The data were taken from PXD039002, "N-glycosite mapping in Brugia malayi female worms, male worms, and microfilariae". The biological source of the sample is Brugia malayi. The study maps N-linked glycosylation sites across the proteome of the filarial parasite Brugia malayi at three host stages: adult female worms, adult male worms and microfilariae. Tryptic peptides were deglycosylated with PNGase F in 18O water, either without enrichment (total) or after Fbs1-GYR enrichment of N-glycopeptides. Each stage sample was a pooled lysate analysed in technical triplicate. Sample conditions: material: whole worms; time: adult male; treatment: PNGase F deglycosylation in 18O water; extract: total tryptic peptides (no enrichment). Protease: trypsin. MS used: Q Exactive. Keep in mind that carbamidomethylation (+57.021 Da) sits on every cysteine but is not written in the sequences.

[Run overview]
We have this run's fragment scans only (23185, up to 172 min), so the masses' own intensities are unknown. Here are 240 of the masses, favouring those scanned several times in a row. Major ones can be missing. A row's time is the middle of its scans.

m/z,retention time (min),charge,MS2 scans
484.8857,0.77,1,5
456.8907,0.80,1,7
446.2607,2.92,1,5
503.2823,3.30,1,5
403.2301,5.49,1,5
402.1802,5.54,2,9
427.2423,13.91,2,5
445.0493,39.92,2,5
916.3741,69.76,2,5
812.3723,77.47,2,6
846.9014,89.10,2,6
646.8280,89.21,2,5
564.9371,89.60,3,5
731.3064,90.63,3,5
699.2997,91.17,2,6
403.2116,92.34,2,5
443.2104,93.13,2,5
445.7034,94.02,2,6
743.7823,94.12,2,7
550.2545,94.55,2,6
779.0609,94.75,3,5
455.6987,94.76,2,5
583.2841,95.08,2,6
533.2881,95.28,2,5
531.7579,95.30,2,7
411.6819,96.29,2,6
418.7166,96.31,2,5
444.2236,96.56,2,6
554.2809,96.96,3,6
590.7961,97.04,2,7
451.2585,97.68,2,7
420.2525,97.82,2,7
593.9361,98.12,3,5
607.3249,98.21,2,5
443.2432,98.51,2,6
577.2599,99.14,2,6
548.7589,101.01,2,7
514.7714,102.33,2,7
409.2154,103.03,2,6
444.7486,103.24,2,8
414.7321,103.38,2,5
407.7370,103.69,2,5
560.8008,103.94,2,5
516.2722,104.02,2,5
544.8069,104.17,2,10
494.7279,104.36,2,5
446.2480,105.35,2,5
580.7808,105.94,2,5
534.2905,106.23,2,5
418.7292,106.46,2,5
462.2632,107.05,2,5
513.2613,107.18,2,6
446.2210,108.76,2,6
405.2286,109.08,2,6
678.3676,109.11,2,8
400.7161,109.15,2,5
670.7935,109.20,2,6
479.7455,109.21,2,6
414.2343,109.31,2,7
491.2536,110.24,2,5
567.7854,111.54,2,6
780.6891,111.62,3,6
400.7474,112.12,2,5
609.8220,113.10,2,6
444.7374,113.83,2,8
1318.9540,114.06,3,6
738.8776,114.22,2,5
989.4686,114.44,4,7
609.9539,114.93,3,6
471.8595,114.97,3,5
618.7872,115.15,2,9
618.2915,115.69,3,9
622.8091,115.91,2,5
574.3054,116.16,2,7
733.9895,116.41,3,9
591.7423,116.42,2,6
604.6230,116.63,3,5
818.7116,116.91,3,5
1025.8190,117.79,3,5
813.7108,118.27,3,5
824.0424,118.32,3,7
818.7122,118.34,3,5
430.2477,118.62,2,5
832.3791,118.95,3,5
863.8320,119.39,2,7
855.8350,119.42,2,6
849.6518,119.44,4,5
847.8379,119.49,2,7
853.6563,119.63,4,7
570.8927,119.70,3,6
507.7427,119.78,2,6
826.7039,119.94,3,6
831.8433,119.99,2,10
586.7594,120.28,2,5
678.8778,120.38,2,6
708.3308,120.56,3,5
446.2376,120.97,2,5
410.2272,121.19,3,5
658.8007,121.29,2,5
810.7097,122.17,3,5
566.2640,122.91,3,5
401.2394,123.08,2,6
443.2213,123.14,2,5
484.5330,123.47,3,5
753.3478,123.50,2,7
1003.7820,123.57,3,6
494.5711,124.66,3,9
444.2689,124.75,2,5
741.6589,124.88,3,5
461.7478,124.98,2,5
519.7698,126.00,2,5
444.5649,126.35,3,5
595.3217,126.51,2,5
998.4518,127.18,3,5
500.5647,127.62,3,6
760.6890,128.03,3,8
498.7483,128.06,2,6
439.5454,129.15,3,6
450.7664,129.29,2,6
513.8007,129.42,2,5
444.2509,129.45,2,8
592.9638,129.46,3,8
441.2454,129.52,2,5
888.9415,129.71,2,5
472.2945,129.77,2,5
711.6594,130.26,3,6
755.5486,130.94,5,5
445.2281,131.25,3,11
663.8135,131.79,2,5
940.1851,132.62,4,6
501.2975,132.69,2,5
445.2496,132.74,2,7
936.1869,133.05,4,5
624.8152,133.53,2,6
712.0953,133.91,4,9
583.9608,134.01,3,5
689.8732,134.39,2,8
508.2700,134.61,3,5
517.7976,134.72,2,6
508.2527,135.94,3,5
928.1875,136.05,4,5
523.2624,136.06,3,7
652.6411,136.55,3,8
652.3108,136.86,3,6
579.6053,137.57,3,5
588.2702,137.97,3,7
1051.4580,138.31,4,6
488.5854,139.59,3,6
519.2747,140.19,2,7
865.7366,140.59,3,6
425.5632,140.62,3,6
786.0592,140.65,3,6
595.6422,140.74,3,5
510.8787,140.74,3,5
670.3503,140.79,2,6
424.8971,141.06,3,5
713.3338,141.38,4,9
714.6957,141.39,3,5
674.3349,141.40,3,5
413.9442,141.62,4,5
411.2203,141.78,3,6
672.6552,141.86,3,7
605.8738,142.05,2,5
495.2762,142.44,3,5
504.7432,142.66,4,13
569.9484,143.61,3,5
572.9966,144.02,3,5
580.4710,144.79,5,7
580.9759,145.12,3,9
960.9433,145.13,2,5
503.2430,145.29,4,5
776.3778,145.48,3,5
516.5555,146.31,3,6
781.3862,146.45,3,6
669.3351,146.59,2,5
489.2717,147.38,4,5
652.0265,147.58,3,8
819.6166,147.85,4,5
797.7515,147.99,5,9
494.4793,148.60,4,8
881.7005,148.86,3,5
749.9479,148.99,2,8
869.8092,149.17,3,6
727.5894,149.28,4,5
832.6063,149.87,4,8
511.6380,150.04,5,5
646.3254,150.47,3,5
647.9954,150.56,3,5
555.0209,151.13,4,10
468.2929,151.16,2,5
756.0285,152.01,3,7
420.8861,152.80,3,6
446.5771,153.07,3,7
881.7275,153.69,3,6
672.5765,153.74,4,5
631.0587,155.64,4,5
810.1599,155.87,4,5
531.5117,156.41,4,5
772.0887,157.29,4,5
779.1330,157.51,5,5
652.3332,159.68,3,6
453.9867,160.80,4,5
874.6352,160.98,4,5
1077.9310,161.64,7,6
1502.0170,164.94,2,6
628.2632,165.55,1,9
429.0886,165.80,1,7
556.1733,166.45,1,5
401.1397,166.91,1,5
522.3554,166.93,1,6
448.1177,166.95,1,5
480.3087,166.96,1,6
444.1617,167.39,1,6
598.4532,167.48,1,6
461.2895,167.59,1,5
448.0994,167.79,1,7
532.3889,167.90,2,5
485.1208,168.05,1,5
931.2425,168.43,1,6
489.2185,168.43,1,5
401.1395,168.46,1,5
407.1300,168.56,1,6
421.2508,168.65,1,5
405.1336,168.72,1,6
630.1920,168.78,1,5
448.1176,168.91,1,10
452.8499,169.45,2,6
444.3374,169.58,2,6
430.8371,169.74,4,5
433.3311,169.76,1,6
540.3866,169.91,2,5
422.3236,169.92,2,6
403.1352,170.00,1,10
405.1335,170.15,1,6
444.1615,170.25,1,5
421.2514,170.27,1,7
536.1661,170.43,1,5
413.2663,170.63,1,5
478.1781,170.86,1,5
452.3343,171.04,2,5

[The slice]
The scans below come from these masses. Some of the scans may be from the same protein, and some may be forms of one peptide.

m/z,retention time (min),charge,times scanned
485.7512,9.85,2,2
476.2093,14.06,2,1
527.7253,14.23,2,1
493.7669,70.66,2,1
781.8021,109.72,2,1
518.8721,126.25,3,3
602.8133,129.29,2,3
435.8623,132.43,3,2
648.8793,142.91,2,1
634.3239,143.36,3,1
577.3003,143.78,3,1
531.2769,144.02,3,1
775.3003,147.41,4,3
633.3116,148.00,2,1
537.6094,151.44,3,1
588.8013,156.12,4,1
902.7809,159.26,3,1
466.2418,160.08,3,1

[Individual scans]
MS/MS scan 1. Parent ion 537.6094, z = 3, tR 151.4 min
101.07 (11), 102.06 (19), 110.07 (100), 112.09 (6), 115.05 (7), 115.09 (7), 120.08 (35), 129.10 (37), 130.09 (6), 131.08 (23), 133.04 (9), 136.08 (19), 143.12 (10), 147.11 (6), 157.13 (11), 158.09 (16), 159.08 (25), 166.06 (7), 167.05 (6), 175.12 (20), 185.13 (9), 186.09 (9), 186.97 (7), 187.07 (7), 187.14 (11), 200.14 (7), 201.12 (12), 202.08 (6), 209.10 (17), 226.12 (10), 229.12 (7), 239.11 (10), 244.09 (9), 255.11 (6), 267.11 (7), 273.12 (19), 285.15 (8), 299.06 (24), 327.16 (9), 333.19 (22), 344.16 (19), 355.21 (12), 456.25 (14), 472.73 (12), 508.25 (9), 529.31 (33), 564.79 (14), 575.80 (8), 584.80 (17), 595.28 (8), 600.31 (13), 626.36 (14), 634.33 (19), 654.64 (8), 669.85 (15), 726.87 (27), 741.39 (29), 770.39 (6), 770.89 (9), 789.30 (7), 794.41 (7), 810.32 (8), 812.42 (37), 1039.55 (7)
Fragment annotation:
147.11	y1 +K
355.21	y3 +HA
456.25	y4 +T
626.36	y6 +AV
741.39	y7 +D
812.42	y8 +A
1039.55	y10 +NI
584.80	y11^2+ +E
634.33	y12^2+ +V
669.85	y13^2+ +A
726.87	y14^2+ +N
770.39	y15^2+ +S
159.08	b2 +AS
273.12	b3 +N
344.16	b4 +A
129.10	y1-H2O
130.09	y1-NH3
200.14	y2-H2O
201.12	y2-NH3
794.41	y8-H2O
575.80	y11-H2O^2+
255.11	b3-H2O
131.08	a2
157.13	int(IA-CO)
158.09	int(NA-CO)
185.13	int(IA)
186.09	int(NA)
187.07	int(AD)
202.08	int(SN)
209.10	int(HA)
229.12	int(VE)
239.11	int(TH)
244.09	int(EN)
285.15	int(NAV)
102.06	imm(E)
110.07	imm(H)
770.89	y15^2+ iso1
Candidate: ASNAVENIADAVTHAK
Assignment confidence: 0.99
Alternative assignments: none
From: BMA-GBF-1, isoform g (Bma-gbf-1, A0A1I9G105)

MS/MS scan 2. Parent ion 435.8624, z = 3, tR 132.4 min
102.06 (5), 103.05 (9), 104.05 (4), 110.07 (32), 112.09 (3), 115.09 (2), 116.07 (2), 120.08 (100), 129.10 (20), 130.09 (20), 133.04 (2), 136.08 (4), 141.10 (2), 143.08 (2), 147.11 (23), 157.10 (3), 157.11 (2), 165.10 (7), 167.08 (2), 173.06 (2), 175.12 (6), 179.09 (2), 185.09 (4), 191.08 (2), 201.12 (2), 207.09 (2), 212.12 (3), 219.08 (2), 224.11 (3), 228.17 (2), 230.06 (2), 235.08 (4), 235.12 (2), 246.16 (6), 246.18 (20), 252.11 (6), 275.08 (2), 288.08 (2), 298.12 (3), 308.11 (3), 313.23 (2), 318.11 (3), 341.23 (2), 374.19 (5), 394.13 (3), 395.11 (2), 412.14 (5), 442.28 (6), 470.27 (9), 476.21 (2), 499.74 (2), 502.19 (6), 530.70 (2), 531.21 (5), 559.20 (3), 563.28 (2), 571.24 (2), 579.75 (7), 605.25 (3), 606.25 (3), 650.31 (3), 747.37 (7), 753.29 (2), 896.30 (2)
Fragment annotation:
147.11	y1 +K
246.18	y2 +V
563.28	y5 +MAD
650.31	y6 +S
747.37	y7 +P
374.19	y7^2+
499.74	y9^2+ +NH
579.75	y10^2+ +C
308.11	b2 +FC
559.20	b4 +NH
530.70	b9^2+
129.10	y1-H2O
130.09	y1-NH3
228.17	y2-H2O
531.21	a4
157.10	int(PS-CO)
167.08	int(PS-H2O)
185.09	int(PS)
191.08	int(SM-CO)
219.08	int(SM)
224.11	int(NH-CO)
235.12	int(HP)
252.11	int(NH)
275.08	int(CN)
318.11	int(MAD)
412.14	int(CNH)
502.19	int(PSMAD)
104.05	imm(M)
110.07	imm(H)
120.08	imm(F)
133.04	imm(C(cam))
Candidate: FCNHPSMADVK
Assignment confidence: 0.99
Alternative assignments: none
From: Bm7619 (Bm7619, A0A0H5SCY5)

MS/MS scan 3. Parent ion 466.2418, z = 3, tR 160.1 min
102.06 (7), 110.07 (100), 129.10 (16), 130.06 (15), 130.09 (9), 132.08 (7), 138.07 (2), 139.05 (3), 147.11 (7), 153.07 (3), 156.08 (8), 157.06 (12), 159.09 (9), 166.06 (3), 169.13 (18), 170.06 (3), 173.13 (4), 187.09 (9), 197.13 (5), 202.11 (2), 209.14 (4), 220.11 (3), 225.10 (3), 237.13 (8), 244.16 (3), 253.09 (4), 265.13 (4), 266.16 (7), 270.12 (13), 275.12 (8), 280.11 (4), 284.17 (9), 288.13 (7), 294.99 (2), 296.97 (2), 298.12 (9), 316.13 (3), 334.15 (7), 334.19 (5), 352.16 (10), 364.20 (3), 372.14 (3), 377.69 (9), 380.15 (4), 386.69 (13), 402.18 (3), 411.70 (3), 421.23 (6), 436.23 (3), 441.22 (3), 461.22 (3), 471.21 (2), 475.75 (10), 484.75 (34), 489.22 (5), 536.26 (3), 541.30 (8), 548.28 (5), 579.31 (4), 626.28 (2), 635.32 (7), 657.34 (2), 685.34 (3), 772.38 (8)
Fragment annotation:
147.11	y1 +K
284.17	y2 +H
421.23	y3 +H
536.26	y4 +D
635.32	y5 +V
772.38	y6 +H
386.69	y6^2+
436.23	y7^2+ +V
484.75	y8^2+ +P
541.30	y9^2+ +I
316.13	b2 +EW
129.10	y1-H2O
130.09	y1-NH3
266.16	y2-H2O
377.69	y6-H2O^2+
475.75	y8-H2O^2+
298.12	b2-H2O
102.06	a1
288.13	a2
169.13	int(PV-CO)
197.13	int(PV)
209.14	int(VH-CO)
237.13	int(VH)
253.09	int(DH)
275.12	int(HH)
334.19	int(PVH)
352.16	int(HVD)
489.22	int(HVDH)
548.28	int(PVHVD)
685.34	int(PVHVDH)
110.07	imm(H)
159.09	imm(W)
Candidate: EWIPVHVDHHK
Assignment confidence: 0.99
Alternative assignments: none
From: Bm2657 (Bm2657, A0A0H5S380)

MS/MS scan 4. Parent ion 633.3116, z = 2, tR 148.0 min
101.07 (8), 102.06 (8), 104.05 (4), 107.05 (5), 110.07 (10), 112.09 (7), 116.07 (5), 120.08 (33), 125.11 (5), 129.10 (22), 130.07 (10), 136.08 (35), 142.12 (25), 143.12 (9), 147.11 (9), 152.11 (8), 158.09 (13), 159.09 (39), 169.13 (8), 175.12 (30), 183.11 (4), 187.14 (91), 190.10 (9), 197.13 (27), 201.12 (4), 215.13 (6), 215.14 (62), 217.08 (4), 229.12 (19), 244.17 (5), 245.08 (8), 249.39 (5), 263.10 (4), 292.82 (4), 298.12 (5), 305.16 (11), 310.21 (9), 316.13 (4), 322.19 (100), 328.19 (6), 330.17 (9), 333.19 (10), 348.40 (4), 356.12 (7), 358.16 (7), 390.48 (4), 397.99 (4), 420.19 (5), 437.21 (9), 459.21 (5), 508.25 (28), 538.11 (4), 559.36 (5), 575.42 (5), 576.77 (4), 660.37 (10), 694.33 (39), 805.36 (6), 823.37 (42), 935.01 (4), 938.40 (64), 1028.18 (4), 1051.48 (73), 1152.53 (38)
Fragment annotation:
175.12	y1 +R
322.19	y2 +F
437.21	y3 +D
508.25	y4 +A
694.33	y5 +W
823.37	y6 +E
938.40	y7 +D
1051.48	y8 +L
1152.53	y9 +T
576.77	y9^2+
215.14	b2 +IT
158.09	y1-NH3
305.16	y2-NH3
420.19	y3-NH3
805.36	y6-H2O
197.13	b2-H2O
310.21	b3-H2O
187.14	a2
201.12	int(LD-CO)
217.08	int(DE-CO)
229.12	int(LD)
245.08	int(DE)
263.10	int(DF)
298.12	int(EW-H2O)
316.13	int(EW)
330.17	int(TLD)
358.16	int(LDE)
459.21	int(TLDE)
102.06	imm(E)
112.09	imm(R-NH3)
120.08	imm(F)
159.09	imm(W)
Candidate: ITLDEWADFR
Assignment confidence: 0.99
Alternative assignments: none
From: Bm2657 (Bm2657, A0A0H5S380)

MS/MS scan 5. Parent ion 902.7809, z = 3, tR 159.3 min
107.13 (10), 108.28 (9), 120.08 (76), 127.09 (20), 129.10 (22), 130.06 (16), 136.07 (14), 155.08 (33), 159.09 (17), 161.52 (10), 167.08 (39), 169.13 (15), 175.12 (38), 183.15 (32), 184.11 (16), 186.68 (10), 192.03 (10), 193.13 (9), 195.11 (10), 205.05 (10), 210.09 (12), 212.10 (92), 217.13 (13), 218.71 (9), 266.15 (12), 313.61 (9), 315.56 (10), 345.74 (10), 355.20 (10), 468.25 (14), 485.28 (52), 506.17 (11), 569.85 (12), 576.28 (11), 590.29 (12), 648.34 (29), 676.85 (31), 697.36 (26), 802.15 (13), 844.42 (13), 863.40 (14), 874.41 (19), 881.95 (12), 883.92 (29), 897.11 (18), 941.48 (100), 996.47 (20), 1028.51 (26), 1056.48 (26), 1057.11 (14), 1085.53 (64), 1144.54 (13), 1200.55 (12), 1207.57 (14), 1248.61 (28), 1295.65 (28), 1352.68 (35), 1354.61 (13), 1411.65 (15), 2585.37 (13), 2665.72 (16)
Fragment annotation:
175.12	y1 +R
485.28	y4 +NPV
697.36	y6 +PD
844.42	y7 +F
941.48	y8 +P
1028.51	y9 +S
1085.53	y10 +G
1295.65	y12 +PI
648.34	y12^2+
1352.68	y13 +G
676.85	y13^2+
212.10	b2 +PN
1207.57	b11
1411.65	b13 +FG
468.25	y4-NH3
874.41	b17-H2O^2+
996.47	b19-H2O^2+
184.11	a2
897.11	p-NH3^3+
127.09	int(GP-CO)
155.08	int(GP)
195.11	int(PP)
266.15	int(PPA)
355.20	int(PIGS)
120.08	imm(F)
159.09	imm(W)
Candidate: PNPPAKEDTWAFGPIGSPFPDNPVR
Assignment confidence: 0.90
Alternative assignments: none
From: Bm2657 (Bm2657, A0A0H5S380)

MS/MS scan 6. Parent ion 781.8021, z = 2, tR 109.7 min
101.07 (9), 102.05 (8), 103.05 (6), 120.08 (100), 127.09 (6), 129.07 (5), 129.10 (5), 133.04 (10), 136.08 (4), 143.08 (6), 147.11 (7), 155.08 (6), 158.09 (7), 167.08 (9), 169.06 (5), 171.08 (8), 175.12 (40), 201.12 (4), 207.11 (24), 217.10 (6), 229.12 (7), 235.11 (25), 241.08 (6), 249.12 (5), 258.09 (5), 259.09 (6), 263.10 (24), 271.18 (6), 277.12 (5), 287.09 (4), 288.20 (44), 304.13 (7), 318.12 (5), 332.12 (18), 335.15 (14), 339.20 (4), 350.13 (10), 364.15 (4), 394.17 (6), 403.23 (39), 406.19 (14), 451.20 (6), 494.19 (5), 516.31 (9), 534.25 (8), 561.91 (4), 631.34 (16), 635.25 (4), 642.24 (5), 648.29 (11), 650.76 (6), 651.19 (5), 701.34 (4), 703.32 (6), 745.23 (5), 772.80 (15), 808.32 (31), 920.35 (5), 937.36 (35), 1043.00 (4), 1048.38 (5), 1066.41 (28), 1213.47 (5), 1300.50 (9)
Fragment annotation:
175.12	y1 +R
335.15	y2 +C
406.19	y3 +A
534.25	y4 +Q
648.29	y5 +N
808.32	y6 +C
937.36	y7 +E
1066.41	y8 +E
1213.47	y9 +F
1300.50	y10 +S
650.76	y10^2+
263.10	b2 +FD
350.13	b3 +S
158.09	y1-NH3
318.12	y2-NH3
1048.38	y8-H2O
642.24	y10-NH3^2+
332.12	b3-H2O
235.11	a2
772.80	p-H2O^2+
241.08	int(EE-H2O)
249.12	int(FE-CO)
259.09	int(EE)
277.12	int(FE)
364.15	int(SFE)
101.07	imm(Q)
102.05	imm(E)
120.08	imm(F)
133.04	imm(C(cam))
Candidate: FDSFEECNQACR
Assignment confidence: 0.99
Alternative assignments: none
From: BPTI/Kunitz inhibitor domain-containing protein (Bm18146, A0A4E9FY93)

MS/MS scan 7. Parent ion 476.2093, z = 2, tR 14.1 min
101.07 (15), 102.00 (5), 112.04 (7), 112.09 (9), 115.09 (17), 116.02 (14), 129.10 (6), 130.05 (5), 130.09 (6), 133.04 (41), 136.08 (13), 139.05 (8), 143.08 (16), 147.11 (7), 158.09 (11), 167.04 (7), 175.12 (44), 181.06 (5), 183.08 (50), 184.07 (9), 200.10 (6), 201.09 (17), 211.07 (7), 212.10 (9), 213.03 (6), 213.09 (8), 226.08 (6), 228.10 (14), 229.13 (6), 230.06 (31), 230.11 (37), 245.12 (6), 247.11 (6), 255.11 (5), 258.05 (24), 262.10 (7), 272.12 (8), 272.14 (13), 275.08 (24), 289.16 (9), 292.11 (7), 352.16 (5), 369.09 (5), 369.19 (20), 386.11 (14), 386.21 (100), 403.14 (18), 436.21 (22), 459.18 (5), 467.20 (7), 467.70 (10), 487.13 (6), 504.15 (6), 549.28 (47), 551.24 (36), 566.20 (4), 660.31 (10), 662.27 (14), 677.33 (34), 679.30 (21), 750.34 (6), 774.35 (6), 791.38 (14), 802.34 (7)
Fragment annotation:
175.12	y1 +R
289.16	y2 +N
386.21	y3 +P
549.28	y4 +Y
677.33	y5 +Q
791.38	y6 +N
275.08	b2 +CN
403.14	b3 +Q
566.20	b4 +Y
158.09	y1-NH3
272.14	y2-NH3
369.19	y3-NH3
660.31	y5-NH3
774.35	y6-NH3
258.05	b2-NH3
386.11	b3-NH3
133.04	a1
467.20	p-H2O^2+
467.70	p-NH3^2+
212.10	int(PN)
101.07	imm(Q)
112.09	imm(R-NH3)
136.08	imm(Y)
Candidate: CNQYPNR
Assignment confidence: 0.99
Alternative assignments: none
From: BPTI/Kunitz inhibitor domain-containing protein (Bm18146, A0A4E9FY93)

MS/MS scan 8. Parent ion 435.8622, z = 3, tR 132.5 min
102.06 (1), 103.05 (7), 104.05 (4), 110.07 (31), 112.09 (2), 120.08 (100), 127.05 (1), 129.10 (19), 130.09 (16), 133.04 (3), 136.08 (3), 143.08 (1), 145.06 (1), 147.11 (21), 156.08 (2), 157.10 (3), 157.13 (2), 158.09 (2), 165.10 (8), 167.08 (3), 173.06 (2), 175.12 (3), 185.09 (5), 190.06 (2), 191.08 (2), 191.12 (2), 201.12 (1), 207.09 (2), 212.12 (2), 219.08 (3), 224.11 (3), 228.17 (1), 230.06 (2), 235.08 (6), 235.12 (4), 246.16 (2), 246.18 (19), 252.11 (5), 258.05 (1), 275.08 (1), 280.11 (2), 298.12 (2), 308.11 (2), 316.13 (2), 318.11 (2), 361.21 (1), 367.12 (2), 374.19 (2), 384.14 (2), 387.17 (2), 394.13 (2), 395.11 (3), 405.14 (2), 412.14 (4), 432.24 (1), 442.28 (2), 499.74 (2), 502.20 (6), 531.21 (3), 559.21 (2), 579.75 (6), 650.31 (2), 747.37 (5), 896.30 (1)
Same precursor as scan 2 and at about the same time. The peaks in common include that scan's b4, y1, y2, y6, y7, y7^2+, y9^2+ and y10^2+.
Fragment annotation:
147.11	y1 +K
246.18	y2 +V
361.21	y3 +D
432.24	y4 +A
650.31	y6 +SM
747.37	y7 +P
374.19	y7^2+
499.74	y9^2+ +NH
579.75	y10^2+ +C
308.11	b2 +FC
559.21	b4 +NH
280.11	b4^2+
129.10	y1-H2O
130.09	y1-NH3
228.17	y2-H2O
531.21	a4
157.10	int(PS-CO)
167.08	int(PS-H2O)
185.09	int(PS)
191.08	int(SM-CO)
219.08	int(SM)
224.11	int(NH-CO)
235.12	int(HP)
252.11	int(NH)
275.08	int(CN)
298.12	int(PSM-H2O)
316.13	int(PSM)
318.11	int(MAD)
387.17	int(PSMA)
405.14	int(SMAD)
412.14	int(CNH)
502.20	int(PSMAD)
104.05	imm(M)
110.07	imm(H)
120.08	imm(F)
133.04	imm(C(cam))
Candidate: FCNHPSMADVK
Assignment confidence: 0.99
Alternative assignments: none
From: Bm7619 (Bm7619, A0A0H5SCY5)

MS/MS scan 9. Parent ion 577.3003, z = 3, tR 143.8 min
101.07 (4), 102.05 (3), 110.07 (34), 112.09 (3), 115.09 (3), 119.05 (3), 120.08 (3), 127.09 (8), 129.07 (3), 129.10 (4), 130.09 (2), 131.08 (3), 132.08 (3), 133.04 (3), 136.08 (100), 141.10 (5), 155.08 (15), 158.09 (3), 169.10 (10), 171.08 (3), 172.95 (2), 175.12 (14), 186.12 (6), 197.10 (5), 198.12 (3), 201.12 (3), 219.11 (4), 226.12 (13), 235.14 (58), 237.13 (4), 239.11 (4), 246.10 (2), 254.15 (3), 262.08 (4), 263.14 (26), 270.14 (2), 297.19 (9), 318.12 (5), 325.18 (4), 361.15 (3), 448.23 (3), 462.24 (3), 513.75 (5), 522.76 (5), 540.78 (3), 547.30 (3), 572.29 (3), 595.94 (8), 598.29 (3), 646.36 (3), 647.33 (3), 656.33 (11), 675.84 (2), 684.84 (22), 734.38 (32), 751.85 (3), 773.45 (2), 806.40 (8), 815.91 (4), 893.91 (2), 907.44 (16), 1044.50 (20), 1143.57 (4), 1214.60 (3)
Fragment annotation:
175.12	y1 +R
448.23	y3 +LC
547.30	y4 +V
646.36	y5 +V
806.40	y6 +C
907.44	y7 +T
1044.50	y8 +H
522.76	y8^2+
1143.57	y9 +V
572.29	y9^2+
1214.60	y10 +A
656.33	y11^2+ +P
684.84	y12^2+ +G
734.38	y13^2+ +V
815.91	y14^2+ +Y
263.14	b2 +VY
158.09	y1-NH3
318.12	y2-NH3
513.75	y8-H2O^2+
647.33	y11-H2O^2+
675.84	y12-H2O^2+
235.14	a2
127.09	int(GP-CO)
141.10	int(PA-CO)
155.08	int(GP)
169.10	int(PA)
226.12	int(GPA)
237.13	int(VH)
239.11	int(HT)
254.15	int(VGP)
262.08	int(TC)
325.18	int(VGPA)
361.15	int(TCV)
110.07	imm(H)
112.09	imm(R-NH3)
133.04	imm(C(cam))
136.08	imm(Y)
Candidate: VYVGPAVHTCVVLCR
Assignment confidence: 0.99
Alternative assignments: none
From: Bm2657 (Bm2657, A0A0H5S380)

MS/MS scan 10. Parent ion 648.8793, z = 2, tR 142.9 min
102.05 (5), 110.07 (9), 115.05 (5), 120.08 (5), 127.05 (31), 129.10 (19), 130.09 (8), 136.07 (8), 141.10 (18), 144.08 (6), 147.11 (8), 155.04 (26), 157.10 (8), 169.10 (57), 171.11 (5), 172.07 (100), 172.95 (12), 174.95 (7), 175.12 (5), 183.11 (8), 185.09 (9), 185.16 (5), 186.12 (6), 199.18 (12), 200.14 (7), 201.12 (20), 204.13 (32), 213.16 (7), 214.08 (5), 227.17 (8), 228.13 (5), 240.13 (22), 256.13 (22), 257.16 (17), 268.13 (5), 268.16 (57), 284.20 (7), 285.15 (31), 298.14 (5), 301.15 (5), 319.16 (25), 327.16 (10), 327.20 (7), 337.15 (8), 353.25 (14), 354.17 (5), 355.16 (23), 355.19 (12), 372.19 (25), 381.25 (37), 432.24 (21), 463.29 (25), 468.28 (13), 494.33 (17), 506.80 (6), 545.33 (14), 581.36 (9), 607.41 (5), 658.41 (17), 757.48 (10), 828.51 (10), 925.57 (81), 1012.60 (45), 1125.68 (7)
Fragment annotation:
147.11	y1 +K
204.13	y2 +G
319.16	y3 +D
432.24	y4 +I
545.33	y5 +I
658.41	y6 +L
757.48	y7 +V
828.51	y8 +A
925.57	y9 +P
463.29	y9^2+
1012.60	y10 +S
506.80	y10^2+
1125.68	y11 +I
172.07	b2 +GN
285.15	b3 +I
372.19	b4 +S
129.10	y1-H2O
130.09	y1-NH3
186.12	y2-H2O
301.15	y3-H2O
155.04	b2-NH3
268.13	b3-NH3
354.17	b4-H2O
355.16	b4-NH3
144.08	a2
257.16	a3
141.10	int(PA-CO)
157.10	int(SP-CO)
169.10	int(PA)
171.11	int(AV)
183.11	int(IS-H2O)
185.09	int(SP)
185.16	int(VL-CO)
199.18	int(LI-CO)
200.14	int(NI-CO)
201.12	int(IS)
213.16	int(VL)
227.17	int(LI)
228.13	int(NI)
256.13	int(SPA)
268.16	int(PAV)
284.20	int(AVL)
355.19	int(SPAV)
381.25	int(PAVL)
494.33	int(PAVLI)
607.41	int(PAVLII)
Candidate: GNISPAVLIIDGK
Assignment confidence: 0.99
Alternative assignments: none
From: Bm2657 (Bm2657, A0A0H5S380)

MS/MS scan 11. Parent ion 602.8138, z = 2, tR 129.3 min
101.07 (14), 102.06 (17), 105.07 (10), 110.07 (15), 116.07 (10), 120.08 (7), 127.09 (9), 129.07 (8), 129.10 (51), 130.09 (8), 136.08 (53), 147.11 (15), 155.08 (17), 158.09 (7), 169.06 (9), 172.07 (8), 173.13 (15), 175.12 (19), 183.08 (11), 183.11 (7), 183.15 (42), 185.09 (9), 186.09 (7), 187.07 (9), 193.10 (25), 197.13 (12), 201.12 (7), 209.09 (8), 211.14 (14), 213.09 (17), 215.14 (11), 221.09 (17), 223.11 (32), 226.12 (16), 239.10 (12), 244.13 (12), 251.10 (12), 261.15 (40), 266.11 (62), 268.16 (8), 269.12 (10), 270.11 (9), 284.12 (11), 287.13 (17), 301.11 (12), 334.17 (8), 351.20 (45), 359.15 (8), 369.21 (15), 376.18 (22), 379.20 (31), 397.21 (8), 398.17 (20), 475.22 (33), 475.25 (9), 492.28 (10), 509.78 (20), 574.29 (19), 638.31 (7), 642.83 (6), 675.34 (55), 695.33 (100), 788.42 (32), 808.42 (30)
Fragment annotation:
147.11	y1 +K
261.15	y2 +N
376.18	y3 +D
638.31	y5 +YV
695.33	y6 +G
808.42	y7 +L
509.78	y9^2+ +PL
187.07	b2 +EG
284.12	b3 +P
397.21	b4 +L
129.10	y1-H2O
130.09	y1-NH3
244.13	y2-NH3
359.15	y3-NH3
169.06	b2-H2O
266.11	b3-H2O
379.20	b4-H2O
492.28	b5-H2O
102.06	a1
369.21	a4
268.16	int(GPL)
334.17	int(LGY)
136.08	imm(Y)
Candidate: EGPLLGYVDNK
Assignment confidence: 0.99
Alternative assignments: none
From: Bm2657 (Bm2657, A0A0H5S380)

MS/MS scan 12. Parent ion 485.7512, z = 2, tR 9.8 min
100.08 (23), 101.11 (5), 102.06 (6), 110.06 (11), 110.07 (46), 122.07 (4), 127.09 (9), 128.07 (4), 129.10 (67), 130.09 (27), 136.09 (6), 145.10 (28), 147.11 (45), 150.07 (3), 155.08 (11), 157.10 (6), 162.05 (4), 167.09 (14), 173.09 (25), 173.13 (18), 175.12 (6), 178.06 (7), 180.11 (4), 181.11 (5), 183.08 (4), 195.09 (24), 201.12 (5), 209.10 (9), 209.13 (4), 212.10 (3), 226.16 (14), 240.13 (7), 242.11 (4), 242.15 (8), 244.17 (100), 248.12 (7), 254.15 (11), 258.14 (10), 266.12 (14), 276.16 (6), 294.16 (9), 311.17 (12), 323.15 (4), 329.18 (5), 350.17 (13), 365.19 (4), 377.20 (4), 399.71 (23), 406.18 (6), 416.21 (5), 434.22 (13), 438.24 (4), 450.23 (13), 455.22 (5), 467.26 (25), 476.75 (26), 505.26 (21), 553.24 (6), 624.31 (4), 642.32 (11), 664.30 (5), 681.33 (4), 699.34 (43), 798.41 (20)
Fragment annotation:
147.11	y1 +K
276.16	y2 +E
377.20	y3 +T
434.22	y4 +G
505.26	y5 +A
642.32	y6 +H
699.34	y7 +G
350.17	y7^2+
798.41	y8 +V
399.71	y8^2+
450.23	y9^2+ +T
173.09	b2 +AT
329.18	b4 +VG
129.10	y1-H2O
130.09	y1-NH3
258.14	y2-H2O
416.21	y4-H2O
624.31	y6-H2O
681.33	y7-H2O
155.08	b2-H2O
254.15	b3-H2O
311.17	b4-H2O
145.10	a2
244.17	a3
476.75	p-H2O^2+
157.10	int(VG)
167.09	int(GH-CO)
173.13	int(TV-CO)
181.11	int(HA-CO)
195.09	int(GH)
201.12	int(TV)
209.10	int(HA)
266.12	int(GHA)
294.16	int(VGH)
323.15	int(GHAG)
365.19	int(VGHA)
101.11	imm(K)
102.06	imm(E)
110.07	imm(H)
Candidate: ATVGHAGTEK
Assignment confidence: 0.99
Alternative assignments: none
From: Bm2657 (Bm2657, A0A0H5S380)

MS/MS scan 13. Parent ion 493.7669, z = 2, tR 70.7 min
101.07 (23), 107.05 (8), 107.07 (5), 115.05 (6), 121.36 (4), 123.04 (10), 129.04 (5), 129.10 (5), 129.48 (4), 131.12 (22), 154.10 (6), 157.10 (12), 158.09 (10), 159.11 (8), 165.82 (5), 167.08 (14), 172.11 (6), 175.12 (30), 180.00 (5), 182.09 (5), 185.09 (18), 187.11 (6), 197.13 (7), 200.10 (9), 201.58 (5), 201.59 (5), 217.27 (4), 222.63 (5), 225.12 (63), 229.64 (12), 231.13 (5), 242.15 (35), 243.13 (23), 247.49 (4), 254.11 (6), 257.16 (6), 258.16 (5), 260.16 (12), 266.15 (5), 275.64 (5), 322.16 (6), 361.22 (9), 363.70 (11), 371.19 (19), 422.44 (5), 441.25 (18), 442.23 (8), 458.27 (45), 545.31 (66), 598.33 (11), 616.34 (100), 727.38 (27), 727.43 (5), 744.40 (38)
Fragment annotation:
175.12	y1 +R
361.22	y3 +SV
458.27	y4 +P
229.64	y4^2+
545.31	y5 +S
616.34	y6 +A
744.40	y7 +Q
243.13	b2 +[+42.0106]-SL
371.19	b3 +Q
442.23	b4 +A
158.09	y1-NH3
257.16	y2-NH3
441.25	y4-NH3
598.33	y6-H2O
727.38	y7-NH3
363.70	y7-H2O^2+
225.12	b2-H2O
157.10	int(SP-CO)
159.11	int(SV-CO)
167.08	int(SP-H2O)
172.11	int(QA-CO)
185.09	int(SP)
187.11	int(SV)
200.10	int(QA)
242.15	int(LQ)
101.07	imm(Q)
Candidate: [+42.0106]-SLQASPSVR
Assignment confidence: 0.99
Alternative assignments: none
From: TB2/DP1, HVA22 family protein (Bm5185, A0A4E9FNC2)

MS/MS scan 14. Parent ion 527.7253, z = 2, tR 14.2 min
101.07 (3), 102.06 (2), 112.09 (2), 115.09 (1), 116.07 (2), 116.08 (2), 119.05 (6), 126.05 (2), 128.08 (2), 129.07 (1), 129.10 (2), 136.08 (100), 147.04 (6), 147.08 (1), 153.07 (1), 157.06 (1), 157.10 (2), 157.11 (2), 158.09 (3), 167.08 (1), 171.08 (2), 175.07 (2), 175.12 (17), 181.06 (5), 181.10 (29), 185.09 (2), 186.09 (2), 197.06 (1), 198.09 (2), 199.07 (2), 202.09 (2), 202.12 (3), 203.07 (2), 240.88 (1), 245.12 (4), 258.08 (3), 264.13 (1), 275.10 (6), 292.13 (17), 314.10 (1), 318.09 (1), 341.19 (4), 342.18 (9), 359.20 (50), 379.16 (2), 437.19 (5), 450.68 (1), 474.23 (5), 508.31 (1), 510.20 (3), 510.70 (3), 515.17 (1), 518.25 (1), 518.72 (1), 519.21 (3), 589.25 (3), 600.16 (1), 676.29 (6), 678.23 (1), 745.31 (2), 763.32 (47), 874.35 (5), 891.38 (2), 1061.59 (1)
Fragment annotation:
175.12	y1 +R
359.20	y3 +PS
474.23	y4 +D
589.25	y5 +D
676.29	y6 +S
763.32	y7 +S
891.38	y8 +Q
292.13	b2 +YQ
379.16	b3 +S
157.11	y1-H2O
158.09	y1-NH3
245.12	y2-NH3
341.19	y3-H2O
342.18	y3-NH3
745.31	y7-H2O
874.35	y8-NH3
437.19	y8-H2O^2+
275.10	b2-NH3
678.23	b6-H2O
264.13	a2
518.72	p-H2O^2+
519.21	p-NH3^2+
147.08	int(SS-CO)
157.06	int(SS-H2O)
157.10	int(PS-CO)
167.08	int(PS-H2O)
175.07	int(SS)
185.09	int(PS)
203.07	int(SD)
318.09	int(SDD)
101.07	imm(Q)
112.09	imm(R-NH3)
136.08	imm(Y)
Candidate: YQSSDDPSR
Assignment confidence: 0.99
Alternative assignments: none
From: BPTI/Kunitz inhibitor domain-containing protein (Bm18146, A0A4E9FY93)

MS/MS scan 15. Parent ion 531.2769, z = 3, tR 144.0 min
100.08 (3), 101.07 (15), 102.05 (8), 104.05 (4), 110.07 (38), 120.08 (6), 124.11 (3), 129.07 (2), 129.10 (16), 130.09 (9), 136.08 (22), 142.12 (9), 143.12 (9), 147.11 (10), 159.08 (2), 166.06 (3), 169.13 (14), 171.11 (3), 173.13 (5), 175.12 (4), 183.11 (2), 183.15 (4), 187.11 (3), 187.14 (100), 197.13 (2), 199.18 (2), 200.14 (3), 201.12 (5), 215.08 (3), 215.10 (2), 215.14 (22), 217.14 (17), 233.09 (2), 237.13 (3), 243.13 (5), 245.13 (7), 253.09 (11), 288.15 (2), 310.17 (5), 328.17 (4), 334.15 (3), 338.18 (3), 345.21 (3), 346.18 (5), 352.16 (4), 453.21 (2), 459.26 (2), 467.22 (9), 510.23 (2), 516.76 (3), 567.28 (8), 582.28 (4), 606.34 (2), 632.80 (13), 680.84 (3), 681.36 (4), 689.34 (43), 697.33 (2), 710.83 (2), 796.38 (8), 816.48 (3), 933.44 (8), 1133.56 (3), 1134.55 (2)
Fragment annotation:
147.11	y1 +K
310.17	y2 +Y
582.28	y5 +GTN
681.36	y6 +V
796.38	y7 +D
933.44	y8 +H
467.22	y8^2+
516.76	y9^2+ +V
1133.56	y10 +T
567.28	y10^2+
632.80	y11^2+ +M
689.34	y12^2+ +I
215.14	b2 +TI
459.26	b4 +IM
129.10	y1-H2O
130.09	y1-NH3
680.84	y12-NH3^2+
197.13	b2-H2O
187.14	a2
159.08	int(GT)
173.13	int(TV-CO)
183.11	int(TV-H2O)
187.11	int(DV-CO)
201.12	int(TV)
215.08	int(MT-H2O)
215.10	int(DV)
217.14	int(IM-CO)
233.09	int(MT)
237.13	int(VH)
245.13	int(IM)
253.09	int(HD)
328.17	int(IMT-H2O)
338.18	int(TVH)
346.18	int(IMT)
352.16	int(VHD)
453.21	int(TVHD)
104.05	imm(M)
110.07	imm(H)
136.08	imm(Y)
Candidate: TIIMTVHDVGTNYK
Assignment confidence: 0.99
Alternative assignments: none
From: Bm7619 (Bm7619, A0A0H5SCY5)

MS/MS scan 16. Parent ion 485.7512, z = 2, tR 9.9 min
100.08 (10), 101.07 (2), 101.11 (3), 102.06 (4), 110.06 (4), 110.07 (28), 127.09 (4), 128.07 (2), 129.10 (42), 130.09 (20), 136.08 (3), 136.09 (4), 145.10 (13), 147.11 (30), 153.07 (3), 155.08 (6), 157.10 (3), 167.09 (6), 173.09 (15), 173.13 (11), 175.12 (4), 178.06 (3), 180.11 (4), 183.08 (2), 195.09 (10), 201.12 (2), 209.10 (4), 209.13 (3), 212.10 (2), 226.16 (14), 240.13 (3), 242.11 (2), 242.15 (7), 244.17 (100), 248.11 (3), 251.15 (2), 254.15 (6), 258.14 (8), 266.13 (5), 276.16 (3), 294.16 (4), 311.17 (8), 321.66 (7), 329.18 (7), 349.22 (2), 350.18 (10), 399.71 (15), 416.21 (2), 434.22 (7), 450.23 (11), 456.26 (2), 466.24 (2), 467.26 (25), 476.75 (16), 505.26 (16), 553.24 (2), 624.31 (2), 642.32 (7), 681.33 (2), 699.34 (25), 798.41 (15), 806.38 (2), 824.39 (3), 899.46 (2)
Same precursor as scan 12 and at about the same time. Shared peaks include scan 12's y4, y5, y6, y7, y7^2+, y8, y8^2+ and y9^2+.
Fragment annotation:
147.11	y1 +K
276.16	y2 +E
434.22	y4 +GT
505.26	y5 +A
642.32	y6 +H
321.66	y6^2+
699.34	y7 +G
350.18	y7^2+
798.41	y8 +V
399.71	y8^2+
899.46	y9 +T
450.23	y9^2+
173.09	b2 +AT
329.18	b4 +VG
466.24	b5 +H
824.39	b9
129.10	y1-H2O
130.09	y1-NH3
258.14	y2-H2O
416.21	y4-H2O
624.31	y6-H2O
681.33	y7-H2O
155.08	b2-H2O
254.15	b3-H2O
311.17	b4-H2O
806.38	b9-H2O
145.10	a2
244.17	a3
476.75	p-H2O^2+
157.10	int(VG)
167.09	int(GH-CO)
173.13	int(TV-CO)
195.09	int(GH)
201.12	int(TV)
209.10	int(HA)
266.13	int(GHA)
294.16	int(VGH)
101.11	imm(K)
102.06	imm(E)
110.07	imm(H)
Candidate: ATVGHAGTEK
Assignment confidence: 0.99
Alternative assignments: none
From: Bm2657 (Bm2657, A0A0H5S380)

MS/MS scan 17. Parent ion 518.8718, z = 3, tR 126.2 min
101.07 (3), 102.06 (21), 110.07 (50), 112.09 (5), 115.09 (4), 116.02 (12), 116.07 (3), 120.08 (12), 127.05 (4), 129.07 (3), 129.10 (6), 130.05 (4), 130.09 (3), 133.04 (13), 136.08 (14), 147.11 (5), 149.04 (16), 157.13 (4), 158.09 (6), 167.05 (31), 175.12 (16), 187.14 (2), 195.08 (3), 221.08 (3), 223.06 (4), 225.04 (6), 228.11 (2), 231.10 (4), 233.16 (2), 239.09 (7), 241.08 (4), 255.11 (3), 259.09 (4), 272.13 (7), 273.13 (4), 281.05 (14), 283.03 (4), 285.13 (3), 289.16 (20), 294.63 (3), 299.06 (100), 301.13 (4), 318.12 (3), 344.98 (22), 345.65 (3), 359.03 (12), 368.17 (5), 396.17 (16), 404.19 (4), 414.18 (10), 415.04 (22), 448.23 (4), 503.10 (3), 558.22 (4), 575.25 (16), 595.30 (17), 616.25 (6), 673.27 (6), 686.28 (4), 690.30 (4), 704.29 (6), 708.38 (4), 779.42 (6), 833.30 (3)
Fragment annotation:
175.12	y1 +R
289.16	y2 +N
404.19	y3 +D
575.25	y5 +GN
704.29	y6 +E
414.18	b3 +EFH
158.09	y1-NH3
272.13	y2-NH3
558.22	y5-NH3
686.28	y6-H2O
396.17	b3-H2O
616.25	b5-H2O
673.27	b6-H2O
833.30	b7-H2O
102.06	a1
110.07	imm(H)
112.09	imm(R-NH3)
120.08	imm(F)
133.04	imm(C(cam))
136.08	imm(Y)
Candidate: EFHYGGCEGNDNR
Assignment confidence: 0.99
Alternative assignments: none
From: BPTI/Kunitz inhibitor domain-containing protein (Bm18146, A0A4E9FY93)

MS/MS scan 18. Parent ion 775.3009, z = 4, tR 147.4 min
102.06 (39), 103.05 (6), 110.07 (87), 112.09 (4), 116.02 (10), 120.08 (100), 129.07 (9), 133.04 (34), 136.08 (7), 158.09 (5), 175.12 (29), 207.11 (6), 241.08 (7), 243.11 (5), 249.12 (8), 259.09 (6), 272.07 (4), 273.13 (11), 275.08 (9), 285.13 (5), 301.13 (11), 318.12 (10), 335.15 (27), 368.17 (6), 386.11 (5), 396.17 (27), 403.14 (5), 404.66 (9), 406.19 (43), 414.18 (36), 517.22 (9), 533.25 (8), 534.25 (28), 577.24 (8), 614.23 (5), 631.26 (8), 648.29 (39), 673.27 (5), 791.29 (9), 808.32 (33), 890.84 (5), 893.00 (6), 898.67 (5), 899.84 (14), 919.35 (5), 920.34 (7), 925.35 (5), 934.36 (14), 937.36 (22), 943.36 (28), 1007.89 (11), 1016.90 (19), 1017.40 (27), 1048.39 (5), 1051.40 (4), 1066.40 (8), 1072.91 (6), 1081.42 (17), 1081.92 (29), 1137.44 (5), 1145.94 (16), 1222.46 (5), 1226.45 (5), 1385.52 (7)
Compared with scan 6, this peptide measures about 1535.58 Da heavier. The peaks in common include scan 6's y1, y2, y3, y4, y5, y6, y7 and y8.
Fragment annotation:
175.12	y1 +R
335.15	y2 +C
406.19	y3 +A
534.25	y4 +Q
648.29	y5 +N
808.32	y6 +C
404.66	y6^2+
937.36	y7 +E
1066.40	y8 +E
414.18	b3 +EFH
577.24	b4 +Y
899.84	b15^2+
943.36	b16^2+ +S
1016.90	b17^2+ +F
1081.42	b18^2+ +E
1145.94	b19^2+ +E
158.09	y1-NH3
318.12	y2-NH3
517.22	y4-NH3
631.26	y5-NH3
791.29	y6-NH3
919.35	y7-H2O
920.34	y7-NH3
1048.39	y8-H2O
396.17	b3-H2O
673.27	b6-H2O
890.84	b15-H2O^2+
934.36	b16-H2O^2+
1007.89	b17-H2O^2+
1072.91	b18-NH3^2+
102.06	a1
249.12	a2
241.08	int(EE-H2O)
243.11	int(NQ)
259.09	int(EE)
273.13	int(HY-CO)
275.08	int(CN)
285.13	int(FH)
301.13	int(HY)
403.14	int(CNQ)
533.25	int(DNRF)
110.07	imm(H)
112.09	imm(R-NH3)
120.08	imm(F)
133.04	imm(C(cam))
136.08	imm(Y)
1017.40	b17^2+ iso1
1081.92	b18^2+ iso1
Candidate: EFHYGGCEGNDNRFDSFEECNQACR
Assignment confidence: 0.99
Alternative assignments: none
From: BPTI/Kunitz inhibitor domain-containing protein (Bm18146, A0A4E9FY93)

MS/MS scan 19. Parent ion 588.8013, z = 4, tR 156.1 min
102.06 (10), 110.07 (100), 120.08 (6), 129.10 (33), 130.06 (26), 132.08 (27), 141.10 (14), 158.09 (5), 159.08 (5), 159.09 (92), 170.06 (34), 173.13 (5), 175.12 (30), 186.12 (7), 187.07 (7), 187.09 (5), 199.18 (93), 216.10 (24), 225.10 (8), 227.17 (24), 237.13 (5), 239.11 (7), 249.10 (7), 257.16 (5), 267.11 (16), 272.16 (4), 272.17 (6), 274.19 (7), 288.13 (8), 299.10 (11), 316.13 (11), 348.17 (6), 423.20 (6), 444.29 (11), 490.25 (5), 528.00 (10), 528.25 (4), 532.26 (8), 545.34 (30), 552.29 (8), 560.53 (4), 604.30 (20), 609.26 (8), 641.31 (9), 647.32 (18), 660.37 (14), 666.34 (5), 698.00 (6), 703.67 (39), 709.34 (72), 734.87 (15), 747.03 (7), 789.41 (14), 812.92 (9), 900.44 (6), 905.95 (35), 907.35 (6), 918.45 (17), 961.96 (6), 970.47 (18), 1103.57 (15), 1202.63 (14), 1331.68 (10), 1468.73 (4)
Fragment annotation:
175.12	y1 +R
274.19	y2 +V
444.29	y4 +GI
545.34	y5 +T
660.37	y6 +D
789.41	y7 +E
918.45	y8 +E
1103.57	y10 +GK
552.29	y10^2+
1202.63	y11 +V
1331.68	y12 +E
666.34	y12^2+
1468.73	y13 +H
734.87	y13^2+
490.25	y13^3+
812.92	y15^2+ +GV
905.95	y17^2+ +GE
604.30	y17^3+
970.47	y18^2+ +E
647.32	y18^3+
709.34	y19^3+ +W
532.26	y19^4+
747.03	y20^3+ +I
560.53	y20^4+
227.17	b2 +II
158.09	y1-NH3
257.16	y2-NH3
900.44	y8-H2O
961.96	y18-NH3^2+
199.18	a2
159.08	int(TG)
186.12	int(GK)
187.07	int(EG)
237.13	int(VH)
239.11	int(HE-CO)
249.10	int(HE-H2O)
267.11	int(HE)
272.16	int(TGI)
288.13	int(WE-CO)
316.13	int(WE)
423.20	int(EGVH)
102.06	imm(E)
110.07	imm(H)
159.09	imm(W)
Candidate: IIWEGEGVHEVGKEEDTGIVR
Assignment confidence: 0.99
Alternative assignments: none
From: GDP-mannose 4,6-dehydratase (Bm1_36340, A0A0K0J7Z8)

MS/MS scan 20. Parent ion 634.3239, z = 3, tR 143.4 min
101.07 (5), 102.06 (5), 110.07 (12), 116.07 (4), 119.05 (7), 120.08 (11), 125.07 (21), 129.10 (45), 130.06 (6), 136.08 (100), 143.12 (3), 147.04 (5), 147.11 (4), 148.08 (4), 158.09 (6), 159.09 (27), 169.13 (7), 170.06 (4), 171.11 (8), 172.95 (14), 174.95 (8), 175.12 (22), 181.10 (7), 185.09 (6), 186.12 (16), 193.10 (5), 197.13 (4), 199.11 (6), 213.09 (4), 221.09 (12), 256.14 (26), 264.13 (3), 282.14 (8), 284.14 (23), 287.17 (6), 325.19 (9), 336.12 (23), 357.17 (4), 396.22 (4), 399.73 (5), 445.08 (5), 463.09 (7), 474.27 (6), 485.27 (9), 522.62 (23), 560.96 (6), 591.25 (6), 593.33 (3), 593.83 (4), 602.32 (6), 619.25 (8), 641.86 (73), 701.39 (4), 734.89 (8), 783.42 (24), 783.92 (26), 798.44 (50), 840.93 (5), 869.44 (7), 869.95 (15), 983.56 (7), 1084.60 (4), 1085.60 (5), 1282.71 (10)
Fragment annotation:
175.12	y1 +R
474.27	y4 +ALD
602.32	y5 +Q
701.39	y6 +V
798.44	y7 +P
399.73	y7^2+
983.56	y9 +GK
1084.60	y10 +T
593.33	y11^2+ +T
1282.71	y12 +P
641.86	y12^2+
734.89	y13^2+ +W
783.42	y14^2+ +P
522.62	y14^3+
840.93	y15^2+ +D
560.96	y15^3+
869.44	y16^2+ +G
221.09	b2 +YG
336.12	b3 +D
619.25	b5 +PW
158.09	y1-NH3
193.10	a2
591.25	a5
169.13	int(PV-CO)
171.11	int(PT-CO)
181.10	int(PT-H2O)
185.09	int(DP-CO)
186.12	int(GK)
197.13	int(PV)
199.11	int(PT)
213.09	int(DP)
256.14	int(PW-CO)
284.14	int(PW)
287.17	int(TGK)
325.19	int(PVQ)
357.17	int(PTTG)
396.22	int(PVQA)
485.27	int(PTTGK)
101.07	imm(Q)
136.08	imm(Y)
159.09	imm(W)
593.83	y11^2+ iso1
783.92	y14^2+ iso1
1085.60	y10 iso1
Candidate: YGDPWPTTGKPVQALDR
Assignment confidence: 0.99
Alternative assignments: none
From: Bm2657 (Bm2657, A0A0H5S380)

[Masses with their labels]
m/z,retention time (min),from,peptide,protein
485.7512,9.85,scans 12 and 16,ATVGHAGTEK,Bm2657 (A0A0H5S380)
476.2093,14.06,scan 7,CNQYPNR,BPTI/Kunitz inhibitor domain-containing protein (A0A4E9FY93)
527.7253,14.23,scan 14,YQSSDDPSR,BPTI/Kunitz inhibitor domain-containing protein (A0A4E9FY93)
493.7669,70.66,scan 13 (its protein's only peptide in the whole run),[+42.0106]-SLQASPSVR,"TB2/DP1, HVA22 family protein (A0A4E9FNC2) (rests on one peptide)"
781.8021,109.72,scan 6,FDSFEECNQACR,BPTI/Kunitz inhibitor domain-containing protein (A0A4E9FY93)
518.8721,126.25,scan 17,EFHYGGCEGNDNR,BPTI/Kunitz inhibitor domain-containing protein (A0A4E9FY93)
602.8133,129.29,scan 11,EGPLLGYVDNK,Bm2657 (A0A0H5S380)
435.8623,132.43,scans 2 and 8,FCNHPSMADVK,Bm7619 (A0A0H5SCY5)
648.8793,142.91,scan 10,GNISPAVLIIDGK,Bm2657 (A0A0H5S380)
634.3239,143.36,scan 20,YGDPWPTTGKPVQALDR,Bm2657 (A0A0H5S380)
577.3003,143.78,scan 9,VYVGPAVHTCVVLCR,Bm2657 (A0A0H5S380)
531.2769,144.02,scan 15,TIIMTVHDVGTNYK,Bm7619 (A0A0H5SCY5)
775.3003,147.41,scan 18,EFHYGGCEGNDNRFDSFEECNQACR,BPTI/Kunitz inhibitor domain-containing protein (A0A4E9FY93)
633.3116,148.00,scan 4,ITLDEWADFR,Bm2657 (A0A0H5S380)
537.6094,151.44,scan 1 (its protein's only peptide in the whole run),ASNAVENIADAVTHAK,Bma-gbf-1 (rests on one peptide)
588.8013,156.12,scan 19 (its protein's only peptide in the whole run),IIWEGEGVHEVGKEEDTGIVR,"GDP-mannose 4,6-dehydratase (A0A0K0J7Z8) (rests on one peptide)"
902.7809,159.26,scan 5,PNPPAKEDTWAFGPIGSPFPDNPVR,Bm2657 (A0A0H5S380)
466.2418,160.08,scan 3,EWIPVHVDHHK,Bm2657 (A0A0H5S380)

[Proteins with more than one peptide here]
- Scans 2, 8 and 15: 2 peptides of Bm7619 (Bm7619, A0A0H5SCY5). These scans cover residues 33-46 and 51-61 of its 323 residues.
- Scans 3, 4, 5, 9, 10, 11, 12, 16 and 20: 8 peptides of Bm2657 (Bm2657, A0A0H5S380). These scans cover residues 2-26, 127-137, 190-216, 299-322 and 335-359 of its 368 residues.
- Scans 6, 7, 14, 17 and 18: 5 peptides of BPTI/Kunitz inhibitor domain-containing protein (Bm18146, A0A4E9FY93). These scans cover residues 7-13 and 36-69 of its 200 residues.